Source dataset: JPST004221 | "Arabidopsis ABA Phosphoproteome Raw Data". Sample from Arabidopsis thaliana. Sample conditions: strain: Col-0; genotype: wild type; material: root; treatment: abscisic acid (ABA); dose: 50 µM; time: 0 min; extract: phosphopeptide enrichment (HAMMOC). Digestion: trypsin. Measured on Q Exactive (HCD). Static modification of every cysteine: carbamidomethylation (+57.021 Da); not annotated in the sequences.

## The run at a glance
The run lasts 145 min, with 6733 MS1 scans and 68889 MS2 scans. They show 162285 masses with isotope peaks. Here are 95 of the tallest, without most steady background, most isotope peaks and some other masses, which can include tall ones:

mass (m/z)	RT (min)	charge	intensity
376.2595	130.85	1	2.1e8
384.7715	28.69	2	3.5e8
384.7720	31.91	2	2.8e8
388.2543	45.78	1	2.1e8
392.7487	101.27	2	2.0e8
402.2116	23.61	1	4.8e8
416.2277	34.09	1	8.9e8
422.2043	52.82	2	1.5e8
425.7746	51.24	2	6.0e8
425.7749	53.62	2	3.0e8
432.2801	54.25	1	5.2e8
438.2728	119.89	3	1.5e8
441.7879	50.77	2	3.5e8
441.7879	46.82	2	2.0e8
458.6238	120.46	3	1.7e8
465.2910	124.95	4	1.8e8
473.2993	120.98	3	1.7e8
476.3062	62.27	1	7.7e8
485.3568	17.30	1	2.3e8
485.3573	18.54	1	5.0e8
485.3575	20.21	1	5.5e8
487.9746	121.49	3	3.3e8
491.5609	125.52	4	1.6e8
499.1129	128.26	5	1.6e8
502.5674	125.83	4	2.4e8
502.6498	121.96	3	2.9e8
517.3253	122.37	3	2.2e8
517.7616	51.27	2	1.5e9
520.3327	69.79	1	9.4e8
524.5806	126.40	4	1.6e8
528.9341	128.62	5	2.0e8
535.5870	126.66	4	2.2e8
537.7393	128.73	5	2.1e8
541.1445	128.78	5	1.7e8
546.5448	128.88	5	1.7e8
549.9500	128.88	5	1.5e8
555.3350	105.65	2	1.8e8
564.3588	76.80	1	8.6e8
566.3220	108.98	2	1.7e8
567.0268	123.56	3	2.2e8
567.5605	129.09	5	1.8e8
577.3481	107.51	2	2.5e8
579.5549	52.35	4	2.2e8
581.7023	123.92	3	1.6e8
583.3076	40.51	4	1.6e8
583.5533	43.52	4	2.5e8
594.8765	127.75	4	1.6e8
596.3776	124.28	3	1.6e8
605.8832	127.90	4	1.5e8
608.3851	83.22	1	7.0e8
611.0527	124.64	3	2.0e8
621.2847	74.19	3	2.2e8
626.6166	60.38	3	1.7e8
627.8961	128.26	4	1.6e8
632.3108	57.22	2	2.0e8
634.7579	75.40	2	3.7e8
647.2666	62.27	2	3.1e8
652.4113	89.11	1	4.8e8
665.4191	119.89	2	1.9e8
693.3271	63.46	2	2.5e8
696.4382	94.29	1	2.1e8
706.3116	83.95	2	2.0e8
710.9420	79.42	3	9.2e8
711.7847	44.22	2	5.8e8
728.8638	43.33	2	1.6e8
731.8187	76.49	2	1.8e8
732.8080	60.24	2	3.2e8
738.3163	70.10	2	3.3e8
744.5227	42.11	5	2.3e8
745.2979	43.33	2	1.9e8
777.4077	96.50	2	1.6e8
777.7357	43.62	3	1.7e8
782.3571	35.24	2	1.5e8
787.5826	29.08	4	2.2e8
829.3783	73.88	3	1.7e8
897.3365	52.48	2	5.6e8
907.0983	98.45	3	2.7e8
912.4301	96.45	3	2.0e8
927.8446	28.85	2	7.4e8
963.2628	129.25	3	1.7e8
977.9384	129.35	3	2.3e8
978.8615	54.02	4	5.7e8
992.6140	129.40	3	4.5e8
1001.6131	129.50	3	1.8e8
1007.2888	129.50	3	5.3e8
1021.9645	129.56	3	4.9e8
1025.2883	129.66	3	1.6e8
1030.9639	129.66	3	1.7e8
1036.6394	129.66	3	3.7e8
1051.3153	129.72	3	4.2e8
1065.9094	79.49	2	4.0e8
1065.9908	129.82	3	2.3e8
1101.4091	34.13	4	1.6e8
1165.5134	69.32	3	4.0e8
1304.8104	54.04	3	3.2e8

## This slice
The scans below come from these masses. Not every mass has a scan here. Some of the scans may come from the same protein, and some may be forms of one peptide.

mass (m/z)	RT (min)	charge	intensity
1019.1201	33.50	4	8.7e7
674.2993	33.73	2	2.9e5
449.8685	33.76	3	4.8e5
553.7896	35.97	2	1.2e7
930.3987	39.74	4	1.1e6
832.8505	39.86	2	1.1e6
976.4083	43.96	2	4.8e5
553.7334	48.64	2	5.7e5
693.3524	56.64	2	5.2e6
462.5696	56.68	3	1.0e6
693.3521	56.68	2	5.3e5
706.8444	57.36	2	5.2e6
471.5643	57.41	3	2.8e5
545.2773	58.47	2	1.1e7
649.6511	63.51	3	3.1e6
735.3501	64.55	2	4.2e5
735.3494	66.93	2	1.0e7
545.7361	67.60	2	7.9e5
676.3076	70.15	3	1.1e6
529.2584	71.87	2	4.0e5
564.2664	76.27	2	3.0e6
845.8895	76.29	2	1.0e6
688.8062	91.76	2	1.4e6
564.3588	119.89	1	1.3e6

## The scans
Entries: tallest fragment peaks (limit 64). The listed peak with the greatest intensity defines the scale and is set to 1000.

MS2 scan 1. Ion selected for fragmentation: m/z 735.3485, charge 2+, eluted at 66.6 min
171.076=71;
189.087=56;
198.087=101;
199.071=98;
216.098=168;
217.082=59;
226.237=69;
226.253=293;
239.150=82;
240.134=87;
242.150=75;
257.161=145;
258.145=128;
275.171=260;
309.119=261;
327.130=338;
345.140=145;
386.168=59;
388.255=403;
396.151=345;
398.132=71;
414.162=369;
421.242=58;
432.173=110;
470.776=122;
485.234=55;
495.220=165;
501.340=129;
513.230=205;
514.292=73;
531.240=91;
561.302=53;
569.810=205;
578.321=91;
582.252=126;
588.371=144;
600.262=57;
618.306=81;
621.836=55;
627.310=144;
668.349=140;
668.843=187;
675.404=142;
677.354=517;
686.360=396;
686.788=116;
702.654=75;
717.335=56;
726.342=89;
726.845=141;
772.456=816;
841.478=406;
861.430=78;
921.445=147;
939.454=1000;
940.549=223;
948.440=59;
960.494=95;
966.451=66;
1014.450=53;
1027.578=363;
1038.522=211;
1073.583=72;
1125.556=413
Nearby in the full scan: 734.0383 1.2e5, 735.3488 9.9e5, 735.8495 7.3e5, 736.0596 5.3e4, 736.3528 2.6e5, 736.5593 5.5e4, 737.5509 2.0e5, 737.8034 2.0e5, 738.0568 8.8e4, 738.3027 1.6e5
Peptide: ESQSVS(+79.97)PSSILQK (prob. 0.99)
Protein: TOM1-like protein 5 (TOL5, Q9FFQ0)
Ion assignments:
y2: 275.171
y3: 388.255
y4: 501.340
y5: 588.371
y6: 675.404
y7: 772.456
y8: 939.454
y9: 1038.522
y10: 1125.556
y11^2+: 627.310
b2: 217.082
b3: 345.140
b4: 432.173
b5: 531.240
y2-18: 257.161
y2-17: 258.145
y8-98: 841.478
y8-18: 921.445
y8-98^2+: 421.242
y9-98: 940.549
y9-98^2+: 470.776
y10-98: 1027.578
y10-98^2+: 514.292
y11-98^2+: 578.321
y11-18^2+: 618.306
y12-98^2+: 621.836
b2-18: 199.071
b3-18: 327.130
b4-18: 414.162
b5-18: 513.230
b6-98: 600.262
a2: 189.087
precursor-98^2+: 686.360
precursor-18^2+: 726.342
internal SQ-18: 198.087
internal SQ: 216.098
internal LQ: 242.150
precursor-18^2+ isotope: 726.845

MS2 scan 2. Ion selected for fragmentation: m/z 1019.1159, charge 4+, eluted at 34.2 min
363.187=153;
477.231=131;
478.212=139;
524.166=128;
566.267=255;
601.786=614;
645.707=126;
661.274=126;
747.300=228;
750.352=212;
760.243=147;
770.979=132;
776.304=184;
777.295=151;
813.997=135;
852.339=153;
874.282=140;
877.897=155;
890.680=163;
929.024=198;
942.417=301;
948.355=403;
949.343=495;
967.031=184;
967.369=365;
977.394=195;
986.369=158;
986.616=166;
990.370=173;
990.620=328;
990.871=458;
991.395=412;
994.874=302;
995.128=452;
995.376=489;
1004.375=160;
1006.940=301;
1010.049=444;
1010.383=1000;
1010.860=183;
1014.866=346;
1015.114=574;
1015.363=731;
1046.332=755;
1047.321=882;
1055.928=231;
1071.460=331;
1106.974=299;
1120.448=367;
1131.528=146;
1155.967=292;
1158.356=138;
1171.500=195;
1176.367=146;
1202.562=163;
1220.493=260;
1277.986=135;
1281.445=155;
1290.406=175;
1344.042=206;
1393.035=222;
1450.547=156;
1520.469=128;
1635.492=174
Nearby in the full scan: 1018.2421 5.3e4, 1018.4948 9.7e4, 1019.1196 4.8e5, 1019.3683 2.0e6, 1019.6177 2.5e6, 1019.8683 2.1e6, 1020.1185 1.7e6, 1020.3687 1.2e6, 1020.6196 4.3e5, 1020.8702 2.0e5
Peptide: unknown

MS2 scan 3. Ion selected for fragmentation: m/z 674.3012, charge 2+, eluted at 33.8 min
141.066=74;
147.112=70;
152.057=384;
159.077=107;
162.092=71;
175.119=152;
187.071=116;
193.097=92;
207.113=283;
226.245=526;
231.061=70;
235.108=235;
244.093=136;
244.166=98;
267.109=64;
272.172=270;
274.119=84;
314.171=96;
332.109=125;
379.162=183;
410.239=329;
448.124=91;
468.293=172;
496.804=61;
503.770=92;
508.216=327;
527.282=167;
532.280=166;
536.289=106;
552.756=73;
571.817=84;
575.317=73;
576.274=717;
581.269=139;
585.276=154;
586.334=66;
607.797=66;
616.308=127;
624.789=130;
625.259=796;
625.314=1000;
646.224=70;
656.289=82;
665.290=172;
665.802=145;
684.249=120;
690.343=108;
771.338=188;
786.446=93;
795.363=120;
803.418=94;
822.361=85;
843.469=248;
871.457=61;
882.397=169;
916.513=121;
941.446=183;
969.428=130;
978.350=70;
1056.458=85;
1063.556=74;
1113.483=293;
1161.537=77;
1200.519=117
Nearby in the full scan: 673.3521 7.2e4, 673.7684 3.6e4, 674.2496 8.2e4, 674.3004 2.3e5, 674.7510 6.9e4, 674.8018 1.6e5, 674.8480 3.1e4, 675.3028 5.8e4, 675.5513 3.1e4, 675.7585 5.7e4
Peptide: FSGSSSSTVPS(+79.97)PK (prob. 0.90)
Protein: Protein S-acyltransferase 18 (PAT18, Q9M115)
Ion assignments:
y1: 147.112
y2: 244.166
y4: 508.216
y7: 795.363
y8: 882.397
y9: 969.428
y10: 1056.458
y11: 1113.483
y12: 1200.519
b2: 235.108
b4: 379.162
y4-98: 410.239
y9-98: 871.457
b3-18: 274.119
b9-18: 822.361
a2: 207.113
precursor-18^2+: 665.290

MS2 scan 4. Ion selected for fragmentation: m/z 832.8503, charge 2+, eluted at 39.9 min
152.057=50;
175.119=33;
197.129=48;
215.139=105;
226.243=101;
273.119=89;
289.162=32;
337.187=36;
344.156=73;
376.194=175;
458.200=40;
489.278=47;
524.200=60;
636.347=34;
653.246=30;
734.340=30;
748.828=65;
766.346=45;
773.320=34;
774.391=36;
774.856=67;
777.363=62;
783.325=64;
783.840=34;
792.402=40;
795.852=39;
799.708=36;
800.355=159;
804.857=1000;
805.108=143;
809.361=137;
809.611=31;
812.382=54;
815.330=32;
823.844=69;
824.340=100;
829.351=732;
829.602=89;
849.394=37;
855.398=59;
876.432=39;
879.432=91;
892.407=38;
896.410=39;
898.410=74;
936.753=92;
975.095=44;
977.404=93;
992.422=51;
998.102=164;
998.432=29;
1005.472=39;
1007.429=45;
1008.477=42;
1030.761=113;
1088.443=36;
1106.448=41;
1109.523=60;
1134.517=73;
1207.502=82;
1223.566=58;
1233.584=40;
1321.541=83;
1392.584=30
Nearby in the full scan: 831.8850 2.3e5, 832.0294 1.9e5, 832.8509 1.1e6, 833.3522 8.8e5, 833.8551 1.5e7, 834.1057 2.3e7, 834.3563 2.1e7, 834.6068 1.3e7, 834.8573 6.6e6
Peptide: ASNANTESS(+79.97)SFISNR (prob. 0.50); ASNANTESSS(+79.97)FISNR (prob. 0.40); ASNANTES(+79.97)SSFISNR (prob. 0.05)
Protein: TOM1-like protein 5 (TOL5, Q9FFQ0)
Ion assignments (first sequence):
y1: 175.119
y2: 289.162
y3: 376.194
y4: 489.278
y5: 636.347
y8: 977.404
y9: 1106.448
y10: 1207.502
y11: 1321.541
y12: 1392.584
b3: 273.119
b4: 344.156
b5: 458.200
y7-98: 792.402
y8-98: 879.432
y9-98: 1008.477
y9-18: 1088.443
y10-98: 1109.523
y11-98: 1223.566
precursor-18^2+: 823.844
precursor-17^2+: 824.340

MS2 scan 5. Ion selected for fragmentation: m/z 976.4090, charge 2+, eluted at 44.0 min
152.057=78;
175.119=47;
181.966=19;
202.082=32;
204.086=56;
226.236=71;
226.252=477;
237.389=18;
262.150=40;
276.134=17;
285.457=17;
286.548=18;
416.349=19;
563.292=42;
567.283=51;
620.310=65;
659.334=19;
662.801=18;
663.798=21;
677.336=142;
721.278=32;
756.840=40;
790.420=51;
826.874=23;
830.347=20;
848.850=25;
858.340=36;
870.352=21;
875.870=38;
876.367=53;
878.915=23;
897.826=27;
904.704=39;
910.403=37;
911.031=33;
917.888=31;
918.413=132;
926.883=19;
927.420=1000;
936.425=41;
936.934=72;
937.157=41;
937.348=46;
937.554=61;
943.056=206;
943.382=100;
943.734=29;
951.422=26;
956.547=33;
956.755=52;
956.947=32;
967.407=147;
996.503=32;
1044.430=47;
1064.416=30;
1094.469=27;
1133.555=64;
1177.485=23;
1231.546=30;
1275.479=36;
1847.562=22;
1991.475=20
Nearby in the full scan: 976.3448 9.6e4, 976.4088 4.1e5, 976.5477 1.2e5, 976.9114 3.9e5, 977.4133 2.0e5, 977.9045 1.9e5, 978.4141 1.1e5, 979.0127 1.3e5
Peptide: SNFQEDHS(+79.97)HIGGPGFSR (prob. 0.99)
Protein: Probable phospholipid-transporting ATPase 11 (ALA11, Q9SAF5)
Ion assignments:
y1: 175.119
y2: 262.150
y5: 563.292
y6: 620.310
y7: 677.336
y8: 790.420
y10: 1094.469
y11: 1231.546
y15^2+: 875.870
b2: 202.082
b6: 721.278
b7: 858.340
b10: 1275.479
y10-98: 996.503
y11-98: 1133.555
y11-98^2+: 567.283
y15-98^2+: 826.874
b9-98: 1064.416
a7: 830.347
precursor-98^2+: 927.420
precursor-18^2+: 967.407
internal FQ: 276.134
y15^2+ isotope: 876.367

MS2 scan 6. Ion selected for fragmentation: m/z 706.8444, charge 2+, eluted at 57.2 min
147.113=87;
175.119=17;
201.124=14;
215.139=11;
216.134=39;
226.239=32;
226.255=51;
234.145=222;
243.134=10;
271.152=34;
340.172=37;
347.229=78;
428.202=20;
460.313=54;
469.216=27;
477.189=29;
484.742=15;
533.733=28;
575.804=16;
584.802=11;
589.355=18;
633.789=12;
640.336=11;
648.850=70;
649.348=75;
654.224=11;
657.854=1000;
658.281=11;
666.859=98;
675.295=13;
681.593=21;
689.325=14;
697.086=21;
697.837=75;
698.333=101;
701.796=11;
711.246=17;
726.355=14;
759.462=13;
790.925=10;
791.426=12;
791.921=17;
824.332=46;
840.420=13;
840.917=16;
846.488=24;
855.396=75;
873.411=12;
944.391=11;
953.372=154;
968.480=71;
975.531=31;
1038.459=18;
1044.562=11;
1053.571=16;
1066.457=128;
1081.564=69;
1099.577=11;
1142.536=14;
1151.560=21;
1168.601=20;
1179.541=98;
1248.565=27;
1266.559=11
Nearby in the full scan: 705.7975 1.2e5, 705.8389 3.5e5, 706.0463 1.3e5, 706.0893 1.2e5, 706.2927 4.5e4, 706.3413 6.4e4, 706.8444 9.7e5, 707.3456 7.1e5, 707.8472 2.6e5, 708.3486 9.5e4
Peptide: RNS(+79.97)ESGLELLSK (prob. 0.99)
Protein: Xyloglucan glycosyltransferase 4 (CSLC4, Q9LJP4)
Ion assignments:
y1: 147.113
y2: 234.145
y3: 347.229
y4: 460.313
y5: 589.355
y7: 759.462
y8: 846.488
y9: 975.531
y10: 1142.536
b2: 271.152
b5: 654.224
b6: 711.246
b7: 824.332
b8: 953.372
b8^2+: 477.189
b9: 1066.457
b9^2+: 533.733
b10: 1179.541
b11^2+: 633.789
y2-18: 216.134
y10-98: 1044.562
b3-98: 340.172
b4-98: 469.216
b7-98: 726.355
b8-98: 855.396
b8-98^2+: 428.202
b9-98: 968.480
b9-98^2+: 484.742
b10-98: 1081.564
b11-98: 1168.601
b11-18: 1248.565
b11-98^2+: 584.802
a9: 1038.459
precursor-98^2+: 657.854
precursor-18^2+: 697.837
precursor-17^2+: 698.333
internal LS: 201.124
internal LE-28: 215.139
internal LE: 243.134

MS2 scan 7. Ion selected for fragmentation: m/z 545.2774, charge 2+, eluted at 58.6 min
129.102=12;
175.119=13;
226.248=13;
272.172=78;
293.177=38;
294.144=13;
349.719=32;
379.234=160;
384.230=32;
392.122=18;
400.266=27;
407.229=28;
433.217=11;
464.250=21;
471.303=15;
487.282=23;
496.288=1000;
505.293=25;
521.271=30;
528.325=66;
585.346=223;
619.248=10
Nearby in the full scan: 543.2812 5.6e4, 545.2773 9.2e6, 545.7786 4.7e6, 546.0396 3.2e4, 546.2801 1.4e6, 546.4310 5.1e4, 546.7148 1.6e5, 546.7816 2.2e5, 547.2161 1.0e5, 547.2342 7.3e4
Peptide: (-17.03)-QLS(+79.97)LGGAKPR (prob. 0.99)
Protein: Transcription factor bHLH3 (BHLH3, O23487)
Ion assignments:
y1: 175.119
y2: 272.172
y3: 400.266
y4: 471.303
y5: 528.325
y6: 585.346
y6^2+: 293.177
y7^2+: 349.719
y8^2+: 433.217
b3: 392.122
b6: 619.248
y8-98^2+: 384.230
b3-98: 294.144
b4-98: 407.229
b5-98: 464.250
b6-98: 521.271
precursor-98^2+: 496.288

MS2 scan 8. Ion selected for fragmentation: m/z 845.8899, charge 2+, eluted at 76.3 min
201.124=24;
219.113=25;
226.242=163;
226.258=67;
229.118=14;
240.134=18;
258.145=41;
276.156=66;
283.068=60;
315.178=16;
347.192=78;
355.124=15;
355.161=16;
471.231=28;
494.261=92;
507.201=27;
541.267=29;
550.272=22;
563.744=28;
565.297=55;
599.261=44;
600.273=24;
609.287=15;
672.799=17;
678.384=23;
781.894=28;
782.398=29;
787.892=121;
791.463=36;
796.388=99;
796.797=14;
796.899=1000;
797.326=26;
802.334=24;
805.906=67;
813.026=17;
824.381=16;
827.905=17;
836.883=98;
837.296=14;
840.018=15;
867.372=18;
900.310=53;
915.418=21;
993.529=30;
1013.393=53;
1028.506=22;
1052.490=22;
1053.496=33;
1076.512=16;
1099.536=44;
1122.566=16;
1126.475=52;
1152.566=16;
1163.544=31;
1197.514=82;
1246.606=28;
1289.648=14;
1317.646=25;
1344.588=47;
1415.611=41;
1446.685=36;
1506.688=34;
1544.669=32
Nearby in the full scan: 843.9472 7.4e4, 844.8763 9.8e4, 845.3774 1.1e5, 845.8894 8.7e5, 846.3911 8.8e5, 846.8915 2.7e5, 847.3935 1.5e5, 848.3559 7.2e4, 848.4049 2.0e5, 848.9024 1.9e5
Peptide: TGRS(+79.97)SESDLLAFAEK (prob. 0.50); TGRSS(+79.97)ESDLLAFAEK (prob. 0.45)
Protein: Xyloglucan glycosyltransferase 4 (CSLC4, Q9LJP4)
Ion assignments (first sequence):
y2: 276.156
y3: 347.192
y4: 494.261
y5: 565.297
y6: 678.384
y7: 791.463
y9: 993.529
y10: 1122.566
b3: 315.178
b8: 900.310
b9: 1013.393
b9^2+: 507.201
b10: 1126.475
b10^2+: 563.744
b11: 1197.514
b11^2+: 599.261
b12: 1344.588
b12^2+: 672.799
b13: 1415.611
b14: 1544.669
y2-18: 258.145
b5-98: 471.231
b6-98: 600.273
b8-98: 802.334
b9-98: 915.418
b10-98: 1028.506
b11-98: 1099.536
b11-98^2+: 550.272
b12-98: 1246.606
b13-98: 1317.646
b14-98: 1446.685
precursor-98^2+: 796.899
precursor-18^2+: 836.883
internal DL-28: 201.124
internal AF: 219.113
internal DL: 229.118

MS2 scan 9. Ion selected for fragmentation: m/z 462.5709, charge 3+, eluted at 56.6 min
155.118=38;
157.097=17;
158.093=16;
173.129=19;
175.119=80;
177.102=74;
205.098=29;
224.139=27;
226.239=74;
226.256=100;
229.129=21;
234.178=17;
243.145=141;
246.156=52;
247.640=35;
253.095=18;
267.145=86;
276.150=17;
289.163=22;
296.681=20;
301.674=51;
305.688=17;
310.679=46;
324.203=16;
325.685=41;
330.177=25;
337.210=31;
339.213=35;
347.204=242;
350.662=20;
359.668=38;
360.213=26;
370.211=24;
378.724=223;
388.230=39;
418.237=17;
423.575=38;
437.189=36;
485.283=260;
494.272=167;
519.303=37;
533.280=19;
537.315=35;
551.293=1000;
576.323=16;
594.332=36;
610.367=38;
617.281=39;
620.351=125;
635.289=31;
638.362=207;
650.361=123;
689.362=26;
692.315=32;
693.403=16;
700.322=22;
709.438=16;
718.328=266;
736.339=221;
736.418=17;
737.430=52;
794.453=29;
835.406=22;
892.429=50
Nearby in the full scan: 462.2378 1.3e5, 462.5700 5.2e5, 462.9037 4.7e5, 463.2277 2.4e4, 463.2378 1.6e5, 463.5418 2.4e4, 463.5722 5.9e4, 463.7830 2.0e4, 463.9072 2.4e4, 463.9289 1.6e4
Peptide: S(+79.97)IRPTTVGFTAR (prob. 0.98)
Protein: Probable phospholipid-transporting ATPase 11 (ALA11, Q9SAF5) (or a close relative)
Ion assignments:
y1: 175.119
y2: 246.156
y3: 347.204
y4: 494.272
y4^2+: 247.640
y5: 551.293
y5^2+: 276.150
y6: 650.361
y6^2+: 325.685
b3: 437.189
b5: 635.289
b6: 736.339
b7: 835.406
b8: 892.429
y1-17: 158.093
y2-17: 229.129
y3-17: 330.177
y5-18: 533.280
y5-18^2+: 267.145
b3-98: 339.213
b5-98: 537.315
b5-18: 617.281
b6-98: 638.362
b6-18: 718.328
b6-18^2+: 359.668
b7-98: 737.430
b8-98: 794.453
a2: 253.095
internal VG: 157.097
internal GF-28: 177.102
internal GF: 205.098

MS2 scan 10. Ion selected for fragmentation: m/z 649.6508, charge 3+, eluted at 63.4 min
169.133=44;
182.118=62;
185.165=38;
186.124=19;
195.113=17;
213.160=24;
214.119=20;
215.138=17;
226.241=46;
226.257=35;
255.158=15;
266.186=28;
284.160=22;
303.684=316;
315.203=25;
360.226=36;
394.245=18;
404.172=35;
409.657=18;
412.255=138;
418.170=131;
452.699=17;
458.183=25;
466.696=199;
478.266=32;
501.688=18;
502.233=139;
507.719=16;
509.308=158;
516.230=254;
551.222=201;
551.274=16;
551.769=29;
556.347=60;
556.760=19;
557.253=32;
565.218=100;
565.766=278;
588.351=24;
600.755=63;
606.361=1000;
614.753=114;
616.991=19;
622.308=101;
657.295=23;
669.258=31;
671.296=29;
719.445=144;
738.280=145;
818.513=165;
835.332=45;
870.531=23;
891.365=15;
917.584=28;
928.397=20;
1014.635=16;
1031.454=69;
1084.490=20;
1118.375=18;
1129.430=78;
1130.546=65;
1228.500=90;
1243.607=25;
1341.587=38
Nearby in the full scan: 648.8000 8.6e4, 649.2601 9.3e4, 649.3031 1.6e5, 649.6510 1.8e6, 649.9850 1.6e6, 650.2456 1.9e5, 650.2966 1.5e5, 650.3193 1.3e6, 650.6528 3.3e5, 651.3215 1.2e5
Peptide: GGDSHSQS(+79.97)PPVVIPPPPAK (prob. 0.98)
Protein: TOM1-like protein 5 (TOL5, Q9FFQ0)
Ion assignments:
y3: 315.203
y4: 412.255
y5: 509.308
y5^2+: 255.158
y6: 606.361
y6^2+: 303.684
y7: 719.445
y7^2+: 360.226
y8: 818.513
y9: 917.584
y10: 1014.635
y11^2+: 556.347
b7: 669.258
b11: 1129.430
b11^2+: 565.218
b12: 1228.500
b12^2+: 614.753
b13: 1341.587
b13^2+: 671.296
y4-18: 394.245
b8-98: 738.280
b9-98: 835.332
b9-98^2+: 418.170
b10-98^2+: 466.696
b11-98: 1031.454
b11-98^2+: 516.230
b12-98^2+: 565.766
b13-98: 1243.607
b13-98^2+: 622.308
precursor-98^3+: 616.991
internal VI-28: 185.165
internal PP: 195.113
internal VI: 213.160

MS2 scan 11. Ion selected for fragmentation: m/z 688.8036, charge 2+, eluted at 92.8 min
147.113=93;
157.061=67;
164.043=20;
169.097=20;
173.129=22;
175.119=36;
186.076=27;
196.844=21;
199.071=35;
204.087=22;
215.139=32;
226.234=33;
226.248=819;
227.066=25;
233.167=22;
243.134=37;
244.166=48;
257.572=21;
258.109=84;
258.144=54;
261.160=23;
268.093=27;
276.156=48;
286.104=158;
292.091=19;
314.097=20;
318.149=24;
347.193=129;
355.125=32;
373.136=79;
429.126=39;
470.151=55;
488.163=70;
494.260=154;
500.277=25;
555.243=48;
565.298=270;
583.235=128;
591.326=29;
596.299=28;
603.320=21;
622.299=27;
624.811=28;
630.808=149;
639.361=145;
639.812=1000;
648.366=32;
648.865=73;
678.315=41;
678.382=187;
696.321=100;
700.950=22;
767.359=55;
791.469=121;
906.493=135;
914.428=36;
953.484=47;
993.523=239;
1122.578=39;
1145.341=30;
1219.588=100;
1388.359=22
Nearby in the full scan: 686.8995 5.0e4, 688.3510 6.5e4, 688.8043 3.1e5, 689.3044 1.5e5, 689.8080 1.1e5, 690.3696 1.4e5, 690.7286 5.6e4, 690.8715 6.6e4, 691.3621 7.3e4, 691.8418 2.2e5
Peptide: SS(+79.97)ESDLLAFAEK (prob. 0.85); S(+79.97)SESDLLAFAEK (prob. 0.15)
Protein: Xyloglucan glycosyltransferase 4 (CSLC4, Q9LJP4)
Ion assignments (first sequence):
y1: 147.113
y2: 276.156
y3: 347.193
y4: 494.260
y5: 565.298
y6: 678.382
y7: 791.469
y8: 906.493
y9: 993.523
y10: 1122.578
y2-18: 258.144
y11-98^2+: 596.299
b2-98: 157.061
b3-98: 286.104
b4-98: 373.136
b5-98: 488.163
precursor-98^2+: 639.812

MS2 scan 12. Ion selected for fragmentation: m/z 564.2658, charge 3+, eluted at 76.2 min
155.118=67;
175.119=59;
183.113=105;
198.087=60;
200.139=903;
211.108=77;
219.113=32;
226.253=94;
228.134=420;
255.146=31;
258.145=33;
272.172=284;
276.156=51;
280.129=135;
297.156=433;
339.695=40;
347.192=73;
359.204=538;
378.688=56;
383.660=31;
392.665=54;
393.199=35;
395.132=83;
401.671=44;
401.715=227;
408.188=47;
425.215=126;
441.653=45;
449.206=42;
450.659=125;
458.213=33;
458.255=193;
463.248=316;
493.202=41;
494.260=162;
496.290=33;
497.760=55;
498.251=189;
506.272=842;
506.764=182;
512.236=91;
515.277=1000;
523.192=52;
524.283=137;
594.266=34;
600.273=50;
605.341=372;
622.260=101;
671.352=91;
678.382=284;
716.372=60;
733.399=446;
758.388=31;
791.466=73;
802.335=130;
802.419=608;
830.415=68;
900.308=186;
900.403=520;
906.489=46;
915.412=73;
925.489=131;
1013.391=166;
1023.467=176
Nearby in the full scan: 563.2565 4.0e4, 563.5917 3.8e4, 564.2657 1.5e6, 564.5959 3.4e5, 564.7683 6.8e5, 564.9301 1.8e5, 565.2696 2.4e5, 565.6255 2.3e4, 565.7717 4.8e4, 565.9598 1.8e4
Peptide: TGRSS(+79.97)ESDLLAFAEK (prob. 0.35); TGRSSES(+79.97)DLLAFAEK (prob. 0.20); TGRS(+79.97)SESDLLAFAEK (prob. 0.20); T(+79.97)GRSSESDLLAFAEK (prob. 0.10)
Protein: Xyloglucan glycosyltransferase 4 (CSLC4, Q9LJP4)
Ion assignments (first sequence):
y2: 276.156
y3: 347.192
y4: 494.260
y6: 678.382
y6^2+: 339.695
y7: 791.466
y8: 906.489
b8: 900.308
b8^2+: 450.659
b9: 1013.391
y2-18: 258.145
b6-98: 600.273
b8-98: 802.335
b8-98^2+: 401.671
b8-18^2+: 441.653
b9-98: 915.412
b9-98^2+: 458.213

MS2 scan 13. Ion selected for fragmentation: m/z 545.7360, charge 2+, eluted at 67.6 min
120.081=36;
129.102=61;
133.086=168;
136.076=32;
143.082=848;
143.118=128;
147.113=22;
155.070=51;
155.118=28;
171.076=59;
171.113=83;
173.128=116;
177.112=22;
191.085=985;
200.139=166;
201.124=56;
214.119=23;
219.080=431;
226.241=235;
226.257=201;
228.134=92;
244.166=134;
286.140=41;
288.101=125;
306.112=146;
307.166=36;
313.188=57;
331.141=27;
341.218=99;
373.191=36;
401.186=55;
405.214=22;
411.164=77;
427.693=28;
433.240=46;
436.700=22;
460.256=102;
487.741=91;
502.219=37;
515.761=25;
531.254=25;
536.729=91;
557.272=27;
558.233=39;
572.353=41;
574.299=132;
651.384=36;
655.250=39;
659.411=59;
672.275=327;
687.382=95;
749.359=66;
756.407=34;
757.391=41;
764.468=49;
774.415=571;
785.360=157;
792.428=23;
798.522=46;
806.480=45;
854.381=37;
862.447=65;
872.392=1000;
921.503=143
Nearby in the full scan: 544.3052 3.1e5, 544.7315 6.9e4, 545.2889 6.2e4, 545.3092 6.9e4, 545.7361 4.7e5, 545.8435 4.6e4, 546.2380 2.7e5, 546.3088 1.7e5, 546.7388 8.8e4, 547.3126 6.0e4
Peptide: SMSINFS(+79.97)PK (prob. 0.99)
Protein: Transcription factor bHLH3 (BHLH3, O23487)
Ion assignments:
y1: 147.113
y2: 244.166
y3: 411.164
y4: 558.233
y5: 672.275
y6: 785.360
y7: 872.392
y7^2+: 436.700
y8^2+: 502.219
b2: 219.080
b3: 306.112
y1-18: 129.102
y3-98: 313.188
y4-98: 460.256
y5-98: 574.299
y5-17: 655.250
y6-98: 687.382
y7-98: 774.415
y7-18: 854.381
y7-18^2+: 427.693
b3-18: 288.101
b4-18: 401.186
a2: 191.085
precursor-18^2+: 536.729
internal SI-28: 173.128
internal IN-28: 200.139
internal SI: 201.124
internal IN: 228.134
Imm-F: 120.081

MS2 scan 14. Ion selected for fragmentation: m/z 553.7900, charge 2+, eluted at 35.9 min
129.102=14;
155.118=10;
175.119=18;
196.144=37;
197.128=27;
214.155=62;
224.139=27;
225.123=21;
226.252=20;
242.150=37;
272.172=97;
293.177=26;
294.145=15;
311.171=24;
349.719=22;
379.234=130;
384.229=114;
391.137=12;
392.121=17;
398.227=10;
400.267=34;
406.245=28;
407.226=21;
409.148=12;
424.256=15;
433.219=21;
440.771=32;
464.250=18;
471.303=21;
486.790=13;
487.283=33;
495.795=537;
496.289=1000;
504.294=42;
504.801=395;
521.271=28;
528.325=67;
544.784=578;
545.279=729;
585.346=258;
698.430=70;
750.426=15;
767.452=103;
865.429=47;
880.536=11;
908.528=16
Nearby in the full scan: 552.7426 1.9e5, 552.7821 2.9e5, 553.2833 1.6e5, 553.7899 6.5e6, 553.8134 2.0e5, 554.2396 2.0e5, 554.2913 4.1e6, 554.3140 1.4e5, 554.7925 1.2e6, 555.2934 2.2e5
Relative to scan 7, the neutral mass is about 17.03 Da heavier. Shared peaks include that scan's y2, y3, y4, y5, y6, y6^2+, y7^2+ and y8^2+. Shifted by that mass: that scan's b3 to 409.148.
Peptide: QLS(+79.97)LGGAKPR (prob. 0.99)
Protein: Transcription factor bHLH3 (BHLH3, O23487)
Ion assignments:
y1: 175.119
y2: 272.172
y3: 400.267
y4: 471.303
y5: 528.325
y6: 585.346
y6^2+: 293.177
y7: 698.430
y7^2+: 349.719
y8: 865.429
y8^2+: 433.219
b2: 242.150
b3: 409.148
y8-98: 767.452
y8-98^2+: 384.229
y9-98: 880.536
y9-98^2+: 440.771
b2-18: 224.139
b2-17: 225.123
b3-98: 311.171
b3-18: 391.137
b3-17: 392.121
b4-98: 424.256
a2: 214.155
precursor-98^2+: 504.801
precursor-18^2+: 544.784
precursor-17^2+: 545.279

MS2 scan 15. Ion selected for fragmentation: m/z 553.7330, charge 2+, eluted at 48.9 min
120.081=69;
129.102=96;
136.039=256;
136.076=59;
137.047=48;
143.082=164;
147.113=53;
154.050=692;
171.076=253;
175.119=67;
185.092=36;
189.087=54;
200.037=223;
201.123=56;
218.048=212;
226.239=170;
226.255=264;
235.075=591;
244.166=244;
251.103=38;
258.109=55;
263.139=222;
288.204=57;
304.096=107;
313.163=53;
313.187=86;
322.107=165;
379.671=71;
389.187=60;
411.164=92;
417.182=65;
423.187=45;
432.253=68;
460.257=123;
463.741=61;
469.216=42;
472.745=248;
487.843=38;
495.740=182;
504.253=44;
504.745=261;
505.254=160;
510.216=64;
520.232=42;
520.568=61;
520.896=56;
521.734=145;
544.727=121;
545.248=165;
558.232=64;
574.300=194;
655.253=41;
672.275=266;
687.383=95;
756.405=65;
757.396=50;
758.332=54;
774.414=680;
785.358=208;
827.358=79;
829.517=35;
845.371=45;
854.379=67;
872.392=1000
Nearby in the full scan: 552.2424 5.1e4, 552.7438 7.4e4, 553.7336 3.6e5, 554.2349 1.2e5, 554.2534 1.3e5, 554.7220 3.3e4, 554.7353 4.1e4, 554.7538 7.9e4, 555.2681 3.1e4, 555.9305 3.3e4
Relative to scan 13, this peptide measures about 15.99 Da heavier. Recurring here: that scan's y1, y2, y3, y4, y5, y6 and y7. Moved by the same mass, divided by the ion's charge: that scan's b2 to 235.075, b3 to 322.107, y8^2+ to 510.216.
Peptide: SM(+15.99)SINFS(+79.97)PK (prob. 0.99)
Protein: Transcription factor bHLH3 (BHLH3, O23487)
Ion assignments:
y1: 147.113
y2: 244.166
y3: 411.164
y4: 558.232
y5: 672.275
y6: 785.358
y7: 872.392
y8^2+: 510.216
b2: 235.075
b3: 322.107
y1-18: 129.102
y3-98: 313.187
y4-98: 460.257
y5-98: 574.300
y5-17: 655.253
y6-98: 687.383
y7-98: 774.414
y7-18: 854.379
b2-64: 171.076
b3-64: 258.109
b3-18: 304.096
b4-18: 417.182
precursor-98^2+: 504.745
precursor-64^2+: 521.734
precursor-18^2+: 544.727
internal SI: 201.123
Imm-F: 120.081

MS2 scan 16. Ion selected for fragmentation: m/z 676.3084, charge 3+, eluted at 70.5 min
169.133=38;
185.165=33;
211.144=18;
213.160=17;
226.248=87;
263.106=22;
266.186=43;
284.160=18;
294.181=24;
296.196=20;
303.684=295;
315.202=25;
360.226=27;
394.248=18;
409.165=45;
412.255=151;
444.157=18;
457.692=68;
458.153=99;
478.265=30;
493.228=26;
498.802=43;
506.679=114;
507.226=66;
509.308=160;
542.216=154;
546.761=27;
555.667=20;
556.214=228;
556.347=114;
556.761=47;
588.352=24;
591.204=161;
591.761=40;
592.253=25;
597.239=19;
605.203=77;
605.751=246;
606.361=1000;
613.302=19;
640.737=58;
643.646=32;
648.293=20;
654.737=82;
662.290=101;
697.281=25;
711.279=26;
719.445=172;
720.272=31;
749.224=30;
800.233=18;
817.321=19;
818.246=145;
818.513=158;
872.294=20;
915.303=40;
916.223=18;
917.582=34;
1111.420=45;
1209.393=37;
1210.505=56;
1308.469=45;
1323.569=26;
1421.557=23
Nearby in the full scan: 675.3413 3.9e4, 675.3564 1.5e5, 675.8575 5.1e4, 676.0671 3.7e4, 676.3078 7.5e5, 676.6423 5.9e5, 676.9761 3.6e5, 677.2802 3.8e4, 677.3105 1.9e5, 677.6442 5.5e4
Relative to scan 10, this peptide measures about 79.97 Da heavier. Recurring here: scan 10's y5, y6, y6^2+, y7, y7^2+, y8, y9 and y11^2+. Moved by the same mass, divided by the ion's charge: that scan's b7 to 749.224, b11 to 1209.393, b11^2+ to 605.203, b12 to 1308.469, b12^2+ to 654.737.
Peptide: GGDS(+79.97)HSQS(+79.97)PPVVIPPPPAK (prob. 0.55); GGDSHS(+79.97)QS(+79.97)PPVVIPPPPAK (prob. 0.45)
Protein: TOM1-like protein 5 (TOL5, Q9FFQ0)
Ion assignments (first sequence):
y3: 315.202
y4: 412.255
y5: 509.308
y6: 606.361
y6^2+: 303.684
y7: 719.445
y7^2+: 360.226
y8: 818.513
y9: 917.582
y11^2+: 556.347
b7: 749.224
b8: 916.223
b10^2+: 555.667
b11: 1209.393
b11^2+: 605.203
b12: 1308.469
b12^2+: 654.737
b13: 1421.557
b13^2+: 711.279
b8-98: 818.246
b9-98: 915.303
b9-98^2+: 458.153
b10-98^2+: 506.679
b11-98: 1111.420
b11-98^2+: 556.214
b12-98^2+: 605.751
b13-98: 1323.569
b13-98^2+: 662.290
precursor-98^3+: 643.646
internal VI-28: 185.165
internal IP: 211.144
internal VI: 213.160
internal PPV: 294.181
internal PVV: 296.196

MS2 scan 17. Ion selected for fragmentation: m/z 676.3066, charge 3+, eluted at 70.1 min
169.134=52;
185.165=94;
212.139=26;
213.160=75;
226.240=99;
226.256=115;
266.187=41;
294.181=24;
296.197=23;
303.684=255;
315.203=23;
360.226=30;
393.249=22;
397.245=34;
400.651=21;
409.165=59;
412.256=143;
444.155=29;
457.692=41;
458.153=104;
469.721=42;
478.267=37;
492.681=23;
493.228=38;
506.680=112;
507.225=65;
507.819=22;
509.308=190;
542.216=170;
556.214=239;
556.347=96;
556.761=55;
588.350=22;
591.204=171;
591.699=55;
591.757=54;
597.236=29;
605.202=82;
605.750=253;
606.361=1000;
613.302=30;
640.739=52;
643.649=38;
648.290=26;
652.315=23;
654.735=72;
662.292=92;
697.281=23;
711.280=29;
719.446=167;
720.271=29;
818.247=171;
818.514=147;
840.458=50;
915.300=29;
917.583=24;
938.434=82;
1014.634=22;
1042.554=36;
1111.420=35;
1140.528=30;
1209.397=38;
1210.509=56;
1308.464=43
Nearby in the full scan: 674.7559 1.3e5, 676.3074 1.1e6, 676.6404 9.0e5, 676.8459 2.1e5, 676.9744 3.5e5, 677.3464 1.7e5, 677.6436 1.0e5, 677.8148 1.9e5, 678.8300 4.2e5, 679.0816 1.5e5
Peptide: GGDSHS(+79.97)QS(+79.97)PPVVIPPPPAK (prob. 0.50); GGDS(+79.97)HSQS(+79.97)PPVVIPPPPAK (prob. 0.45)
Protein: TOM1-like protein 5 (TOL5, Q9FFQ0)
Ion assignments (first sequence):
y3: 315.203
y4: 412.256
y5: 509.308
y6: 606.361
y6^2+: 303.684
y7: 719.446
y7^2+: 360.226
y8: 818.514
y9: 917.583
y10: 1014.634
y10^2+: 507.819
y11^2+: 556.347
b11: 1209.397
b11^2+: 605.202
b12: 1308.464
b12^2+: 654.735
b13^2+: 711.280
b8-98: 818.247
b9-98: 915.300
b9-98^2+: 458.153
b10-98^2+: 506.680
b11-98: 1111.420
b11-98^2+: 556.214
b12-98^2+: 605.750
b13-98^2+: 662.292
precursor-98^3+: 643.649
internal VI-28: 185.165
internal VI: 213.160
internal PPV: 294.181
internal PVV: 296.197
internal PPVV: 393.249

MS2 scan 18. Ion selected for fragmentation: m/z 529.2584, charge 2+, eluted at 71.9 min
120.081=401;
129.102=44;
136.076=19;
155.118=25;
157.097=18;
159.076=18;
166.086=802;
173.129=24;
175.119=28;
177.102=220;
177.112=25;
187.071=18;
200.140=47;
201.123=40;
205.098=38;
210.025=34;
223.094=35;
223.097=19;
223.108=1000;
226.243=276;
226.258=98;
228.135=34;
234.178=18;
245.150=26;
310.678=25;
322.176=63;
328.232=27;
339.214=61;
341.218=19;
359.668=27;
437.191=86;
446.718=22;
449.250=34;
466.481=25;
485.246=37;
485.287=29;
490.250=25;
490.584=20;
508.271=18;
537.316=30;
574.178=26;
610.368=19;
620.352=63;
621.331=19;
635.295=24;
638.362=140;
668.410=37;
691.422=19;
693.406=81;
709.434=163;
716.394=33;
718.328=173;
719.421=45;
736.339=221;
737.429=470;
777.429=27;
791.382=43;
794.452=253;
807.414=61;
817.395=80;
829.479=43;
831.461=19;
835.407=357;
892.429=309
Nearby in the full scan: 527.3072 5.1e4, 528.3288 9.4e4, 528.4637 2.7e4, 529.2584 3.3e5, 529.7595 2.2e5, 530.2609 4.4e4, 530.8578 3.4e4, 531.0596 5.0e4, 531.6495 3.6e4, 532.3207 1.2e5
Against scan 9, this peptide measures about 328.19 Da lighter. Recurring here: scan 9's b3, b5, b6, b7 and b8. Moved by the same mass: that scan's y4 to 166.086 (y1 here), y5 to 223.108 (y2 here), y6 to 322.176 (y3 here).
Peptide: S(+79.97)IRPTTVGF (prob. 0.99)
Protein: Probable phospholipid-transporting ATPase 11 (ALA11, Q9SAF5) (or a close relative)
Ion assignments:
y1: 166.086
y2: 223.108
y3: 322.176
y6: 621.331
y7: 777.429
b3: 437.191
b5: 635.295
b6: 736.339
b7: 835.407
b8: 892.429
b8^2+: 446.718
y2-18: 205.098
b3-98: 339.214
b5-98: 537.316
b6-98: 638.362
b6-18: 718.328
b6-18^2+: 359.668
b7-98: 737.429
b7-18: 817.395
b8-98: 794.452
a7: 807.414
internal VG-28: 129.102
internal VG: 157.097
internal TV-28: 173.129
internal TV: 201.123
Imm-F: 120.081

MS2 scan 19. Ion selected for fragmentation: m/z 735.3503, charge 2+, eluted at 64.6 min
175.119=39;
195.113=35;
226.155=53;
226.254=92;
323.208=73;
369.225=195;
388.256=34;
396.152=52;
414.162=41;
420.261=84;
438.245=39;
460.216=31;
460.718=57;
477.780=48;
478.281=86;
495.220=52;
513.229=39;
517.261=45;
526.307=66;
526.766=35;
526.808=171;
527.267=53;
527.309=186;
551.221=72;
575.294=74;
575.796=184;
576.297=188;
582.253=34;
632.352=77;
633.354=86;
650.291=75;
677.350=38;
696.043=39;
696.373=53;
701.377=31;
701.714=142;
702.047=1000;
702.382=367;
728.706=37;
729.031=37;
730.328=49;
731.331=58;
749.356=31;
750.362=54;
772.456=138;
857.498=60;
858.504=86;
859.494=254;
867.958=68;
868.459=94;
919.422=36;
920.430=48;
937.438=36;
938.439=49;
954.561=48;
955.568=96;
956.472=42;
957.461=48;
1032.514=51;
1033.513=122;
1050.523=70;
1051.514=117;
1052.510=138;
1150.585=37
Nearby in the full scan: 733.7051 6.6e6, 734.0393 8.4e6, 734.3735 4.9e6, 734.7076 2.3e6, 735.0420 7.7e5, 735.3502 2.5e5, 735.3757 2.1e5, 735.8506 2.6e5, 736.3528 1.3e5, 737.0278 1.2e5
Peptide: ESQS(+79.97)VSPSSILQK (prob. 0.85); ES(+79.97)QSVSPSSILQK (prob. 0.05)
Protein: TOM1-like protein 5 (TOL5, Q9FFQ0)
Ion assignments (first sequence):
y3: 388.256
y7: 772.456
y8: 859.494
b4-98: 414.162
b5-98: 513.229

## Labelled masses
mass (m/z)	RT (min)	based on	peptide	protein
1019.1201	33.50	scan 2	unknown	-
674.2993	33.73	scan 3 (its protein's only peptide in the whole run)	FSGSSSSTVPS(+79.97)PK	PAT18 (rests on one peptide)
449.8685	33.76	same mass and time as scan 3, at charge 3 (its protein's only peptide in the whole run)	FSGSSSSTVPS(+79.97)PK	PAT18 (rests on one peptide)
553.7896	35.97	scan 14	QLS(+79.97)LGGAKPR	BHLH3
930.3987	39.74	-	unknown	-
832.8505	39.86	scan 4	ASNANTESS(+79.97)SFISNR (site uncertain)	TOL5
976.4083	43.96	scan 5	SNFQEDHS(+79.97)HIGGPGFSR	ALA11
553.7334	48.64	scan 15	SM(+15.99)SINFS(+79.97)PK	BHLH3
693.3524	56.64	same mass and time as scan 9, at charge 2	S(+79.97)IRPTTVGFTAR	ALA11 (or a close relative)
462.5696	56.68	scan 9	S(+79.97)IRPTTVGFTAR	ALA11 (or a close relative)
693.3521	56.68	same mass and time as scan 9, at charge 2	S(+79.97)IRPTTVGFTAR	ALA11 (or a close relative)
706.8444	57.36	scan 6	RNS(+79.97)ESGLELLSK	CSLC4
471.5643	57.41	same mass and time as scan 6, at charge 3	RNS(+79.97)ESGLELLSK	CSLC4
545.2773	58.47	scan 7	(-17.03)-QLS(+79.97)LGGAKPR	BHLH3
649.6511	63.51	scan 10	GGDSHSQS(+79.97)PPVVIPPPPAK	TOL5
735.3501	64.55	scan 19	ESQS(+79.97)VSPSSILQK (site uncertain)	TOL5
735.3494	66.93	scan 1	ESQSVS(+79.97)PSSILQK	TOL5
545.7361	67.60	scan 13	SMSINFS(+79.97)PK	BHLH3
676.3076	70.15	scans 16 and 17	GGDS(+79.97)HSQS(+79.97)PPVVIPPPPAK (site uncertain)	TOL5
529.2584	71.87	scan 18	S(+79.97)IRPTTVGF	ALA11 (or a close relative)
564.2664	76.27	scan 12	TGRSS(+79.97)ESDLLAFAEK (site uncertain)	CSLC4
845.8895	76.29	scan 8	TGRS(+79.97)SESDLLAFAEK (site uncertain)	CSLC4
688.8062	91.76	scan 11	SS(+79.97)ESDLLAFAEK (site uncertain)	CSLC4
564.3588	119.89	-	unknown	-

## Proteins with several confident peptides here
- Scans 1, 4, 10, 16, 17 and 19: 3 peptides of TOM1-like protein 5 (TOL5, Q9FFQ0). These scans cover residues 177-189, 302-316 and 384-402 of its 447 residues.
- Scans 5, 9 and 18: 3 peptides of Probable phospholipid-transporting ATPase 11 (ALA11, Q9SAF5). These scans cover residues 22-38 and 1170-1181 of its 1203 residues. 2 of the peptides could also come from a close relative.
- Scans 6, 8, 11 and 12: 3 peptides of Xyloglucan glycosyltransferase 4 (CSLC4, Q9LJP4). These scans cover residues 558-572 and 579-590 of its 673 residues.
- Scans 7, 13, 14 and 15: 2 peptides of Transcription factor bHLH3 (BHLH3, O23487). These scans cover residues 244-262 of its 467 residues.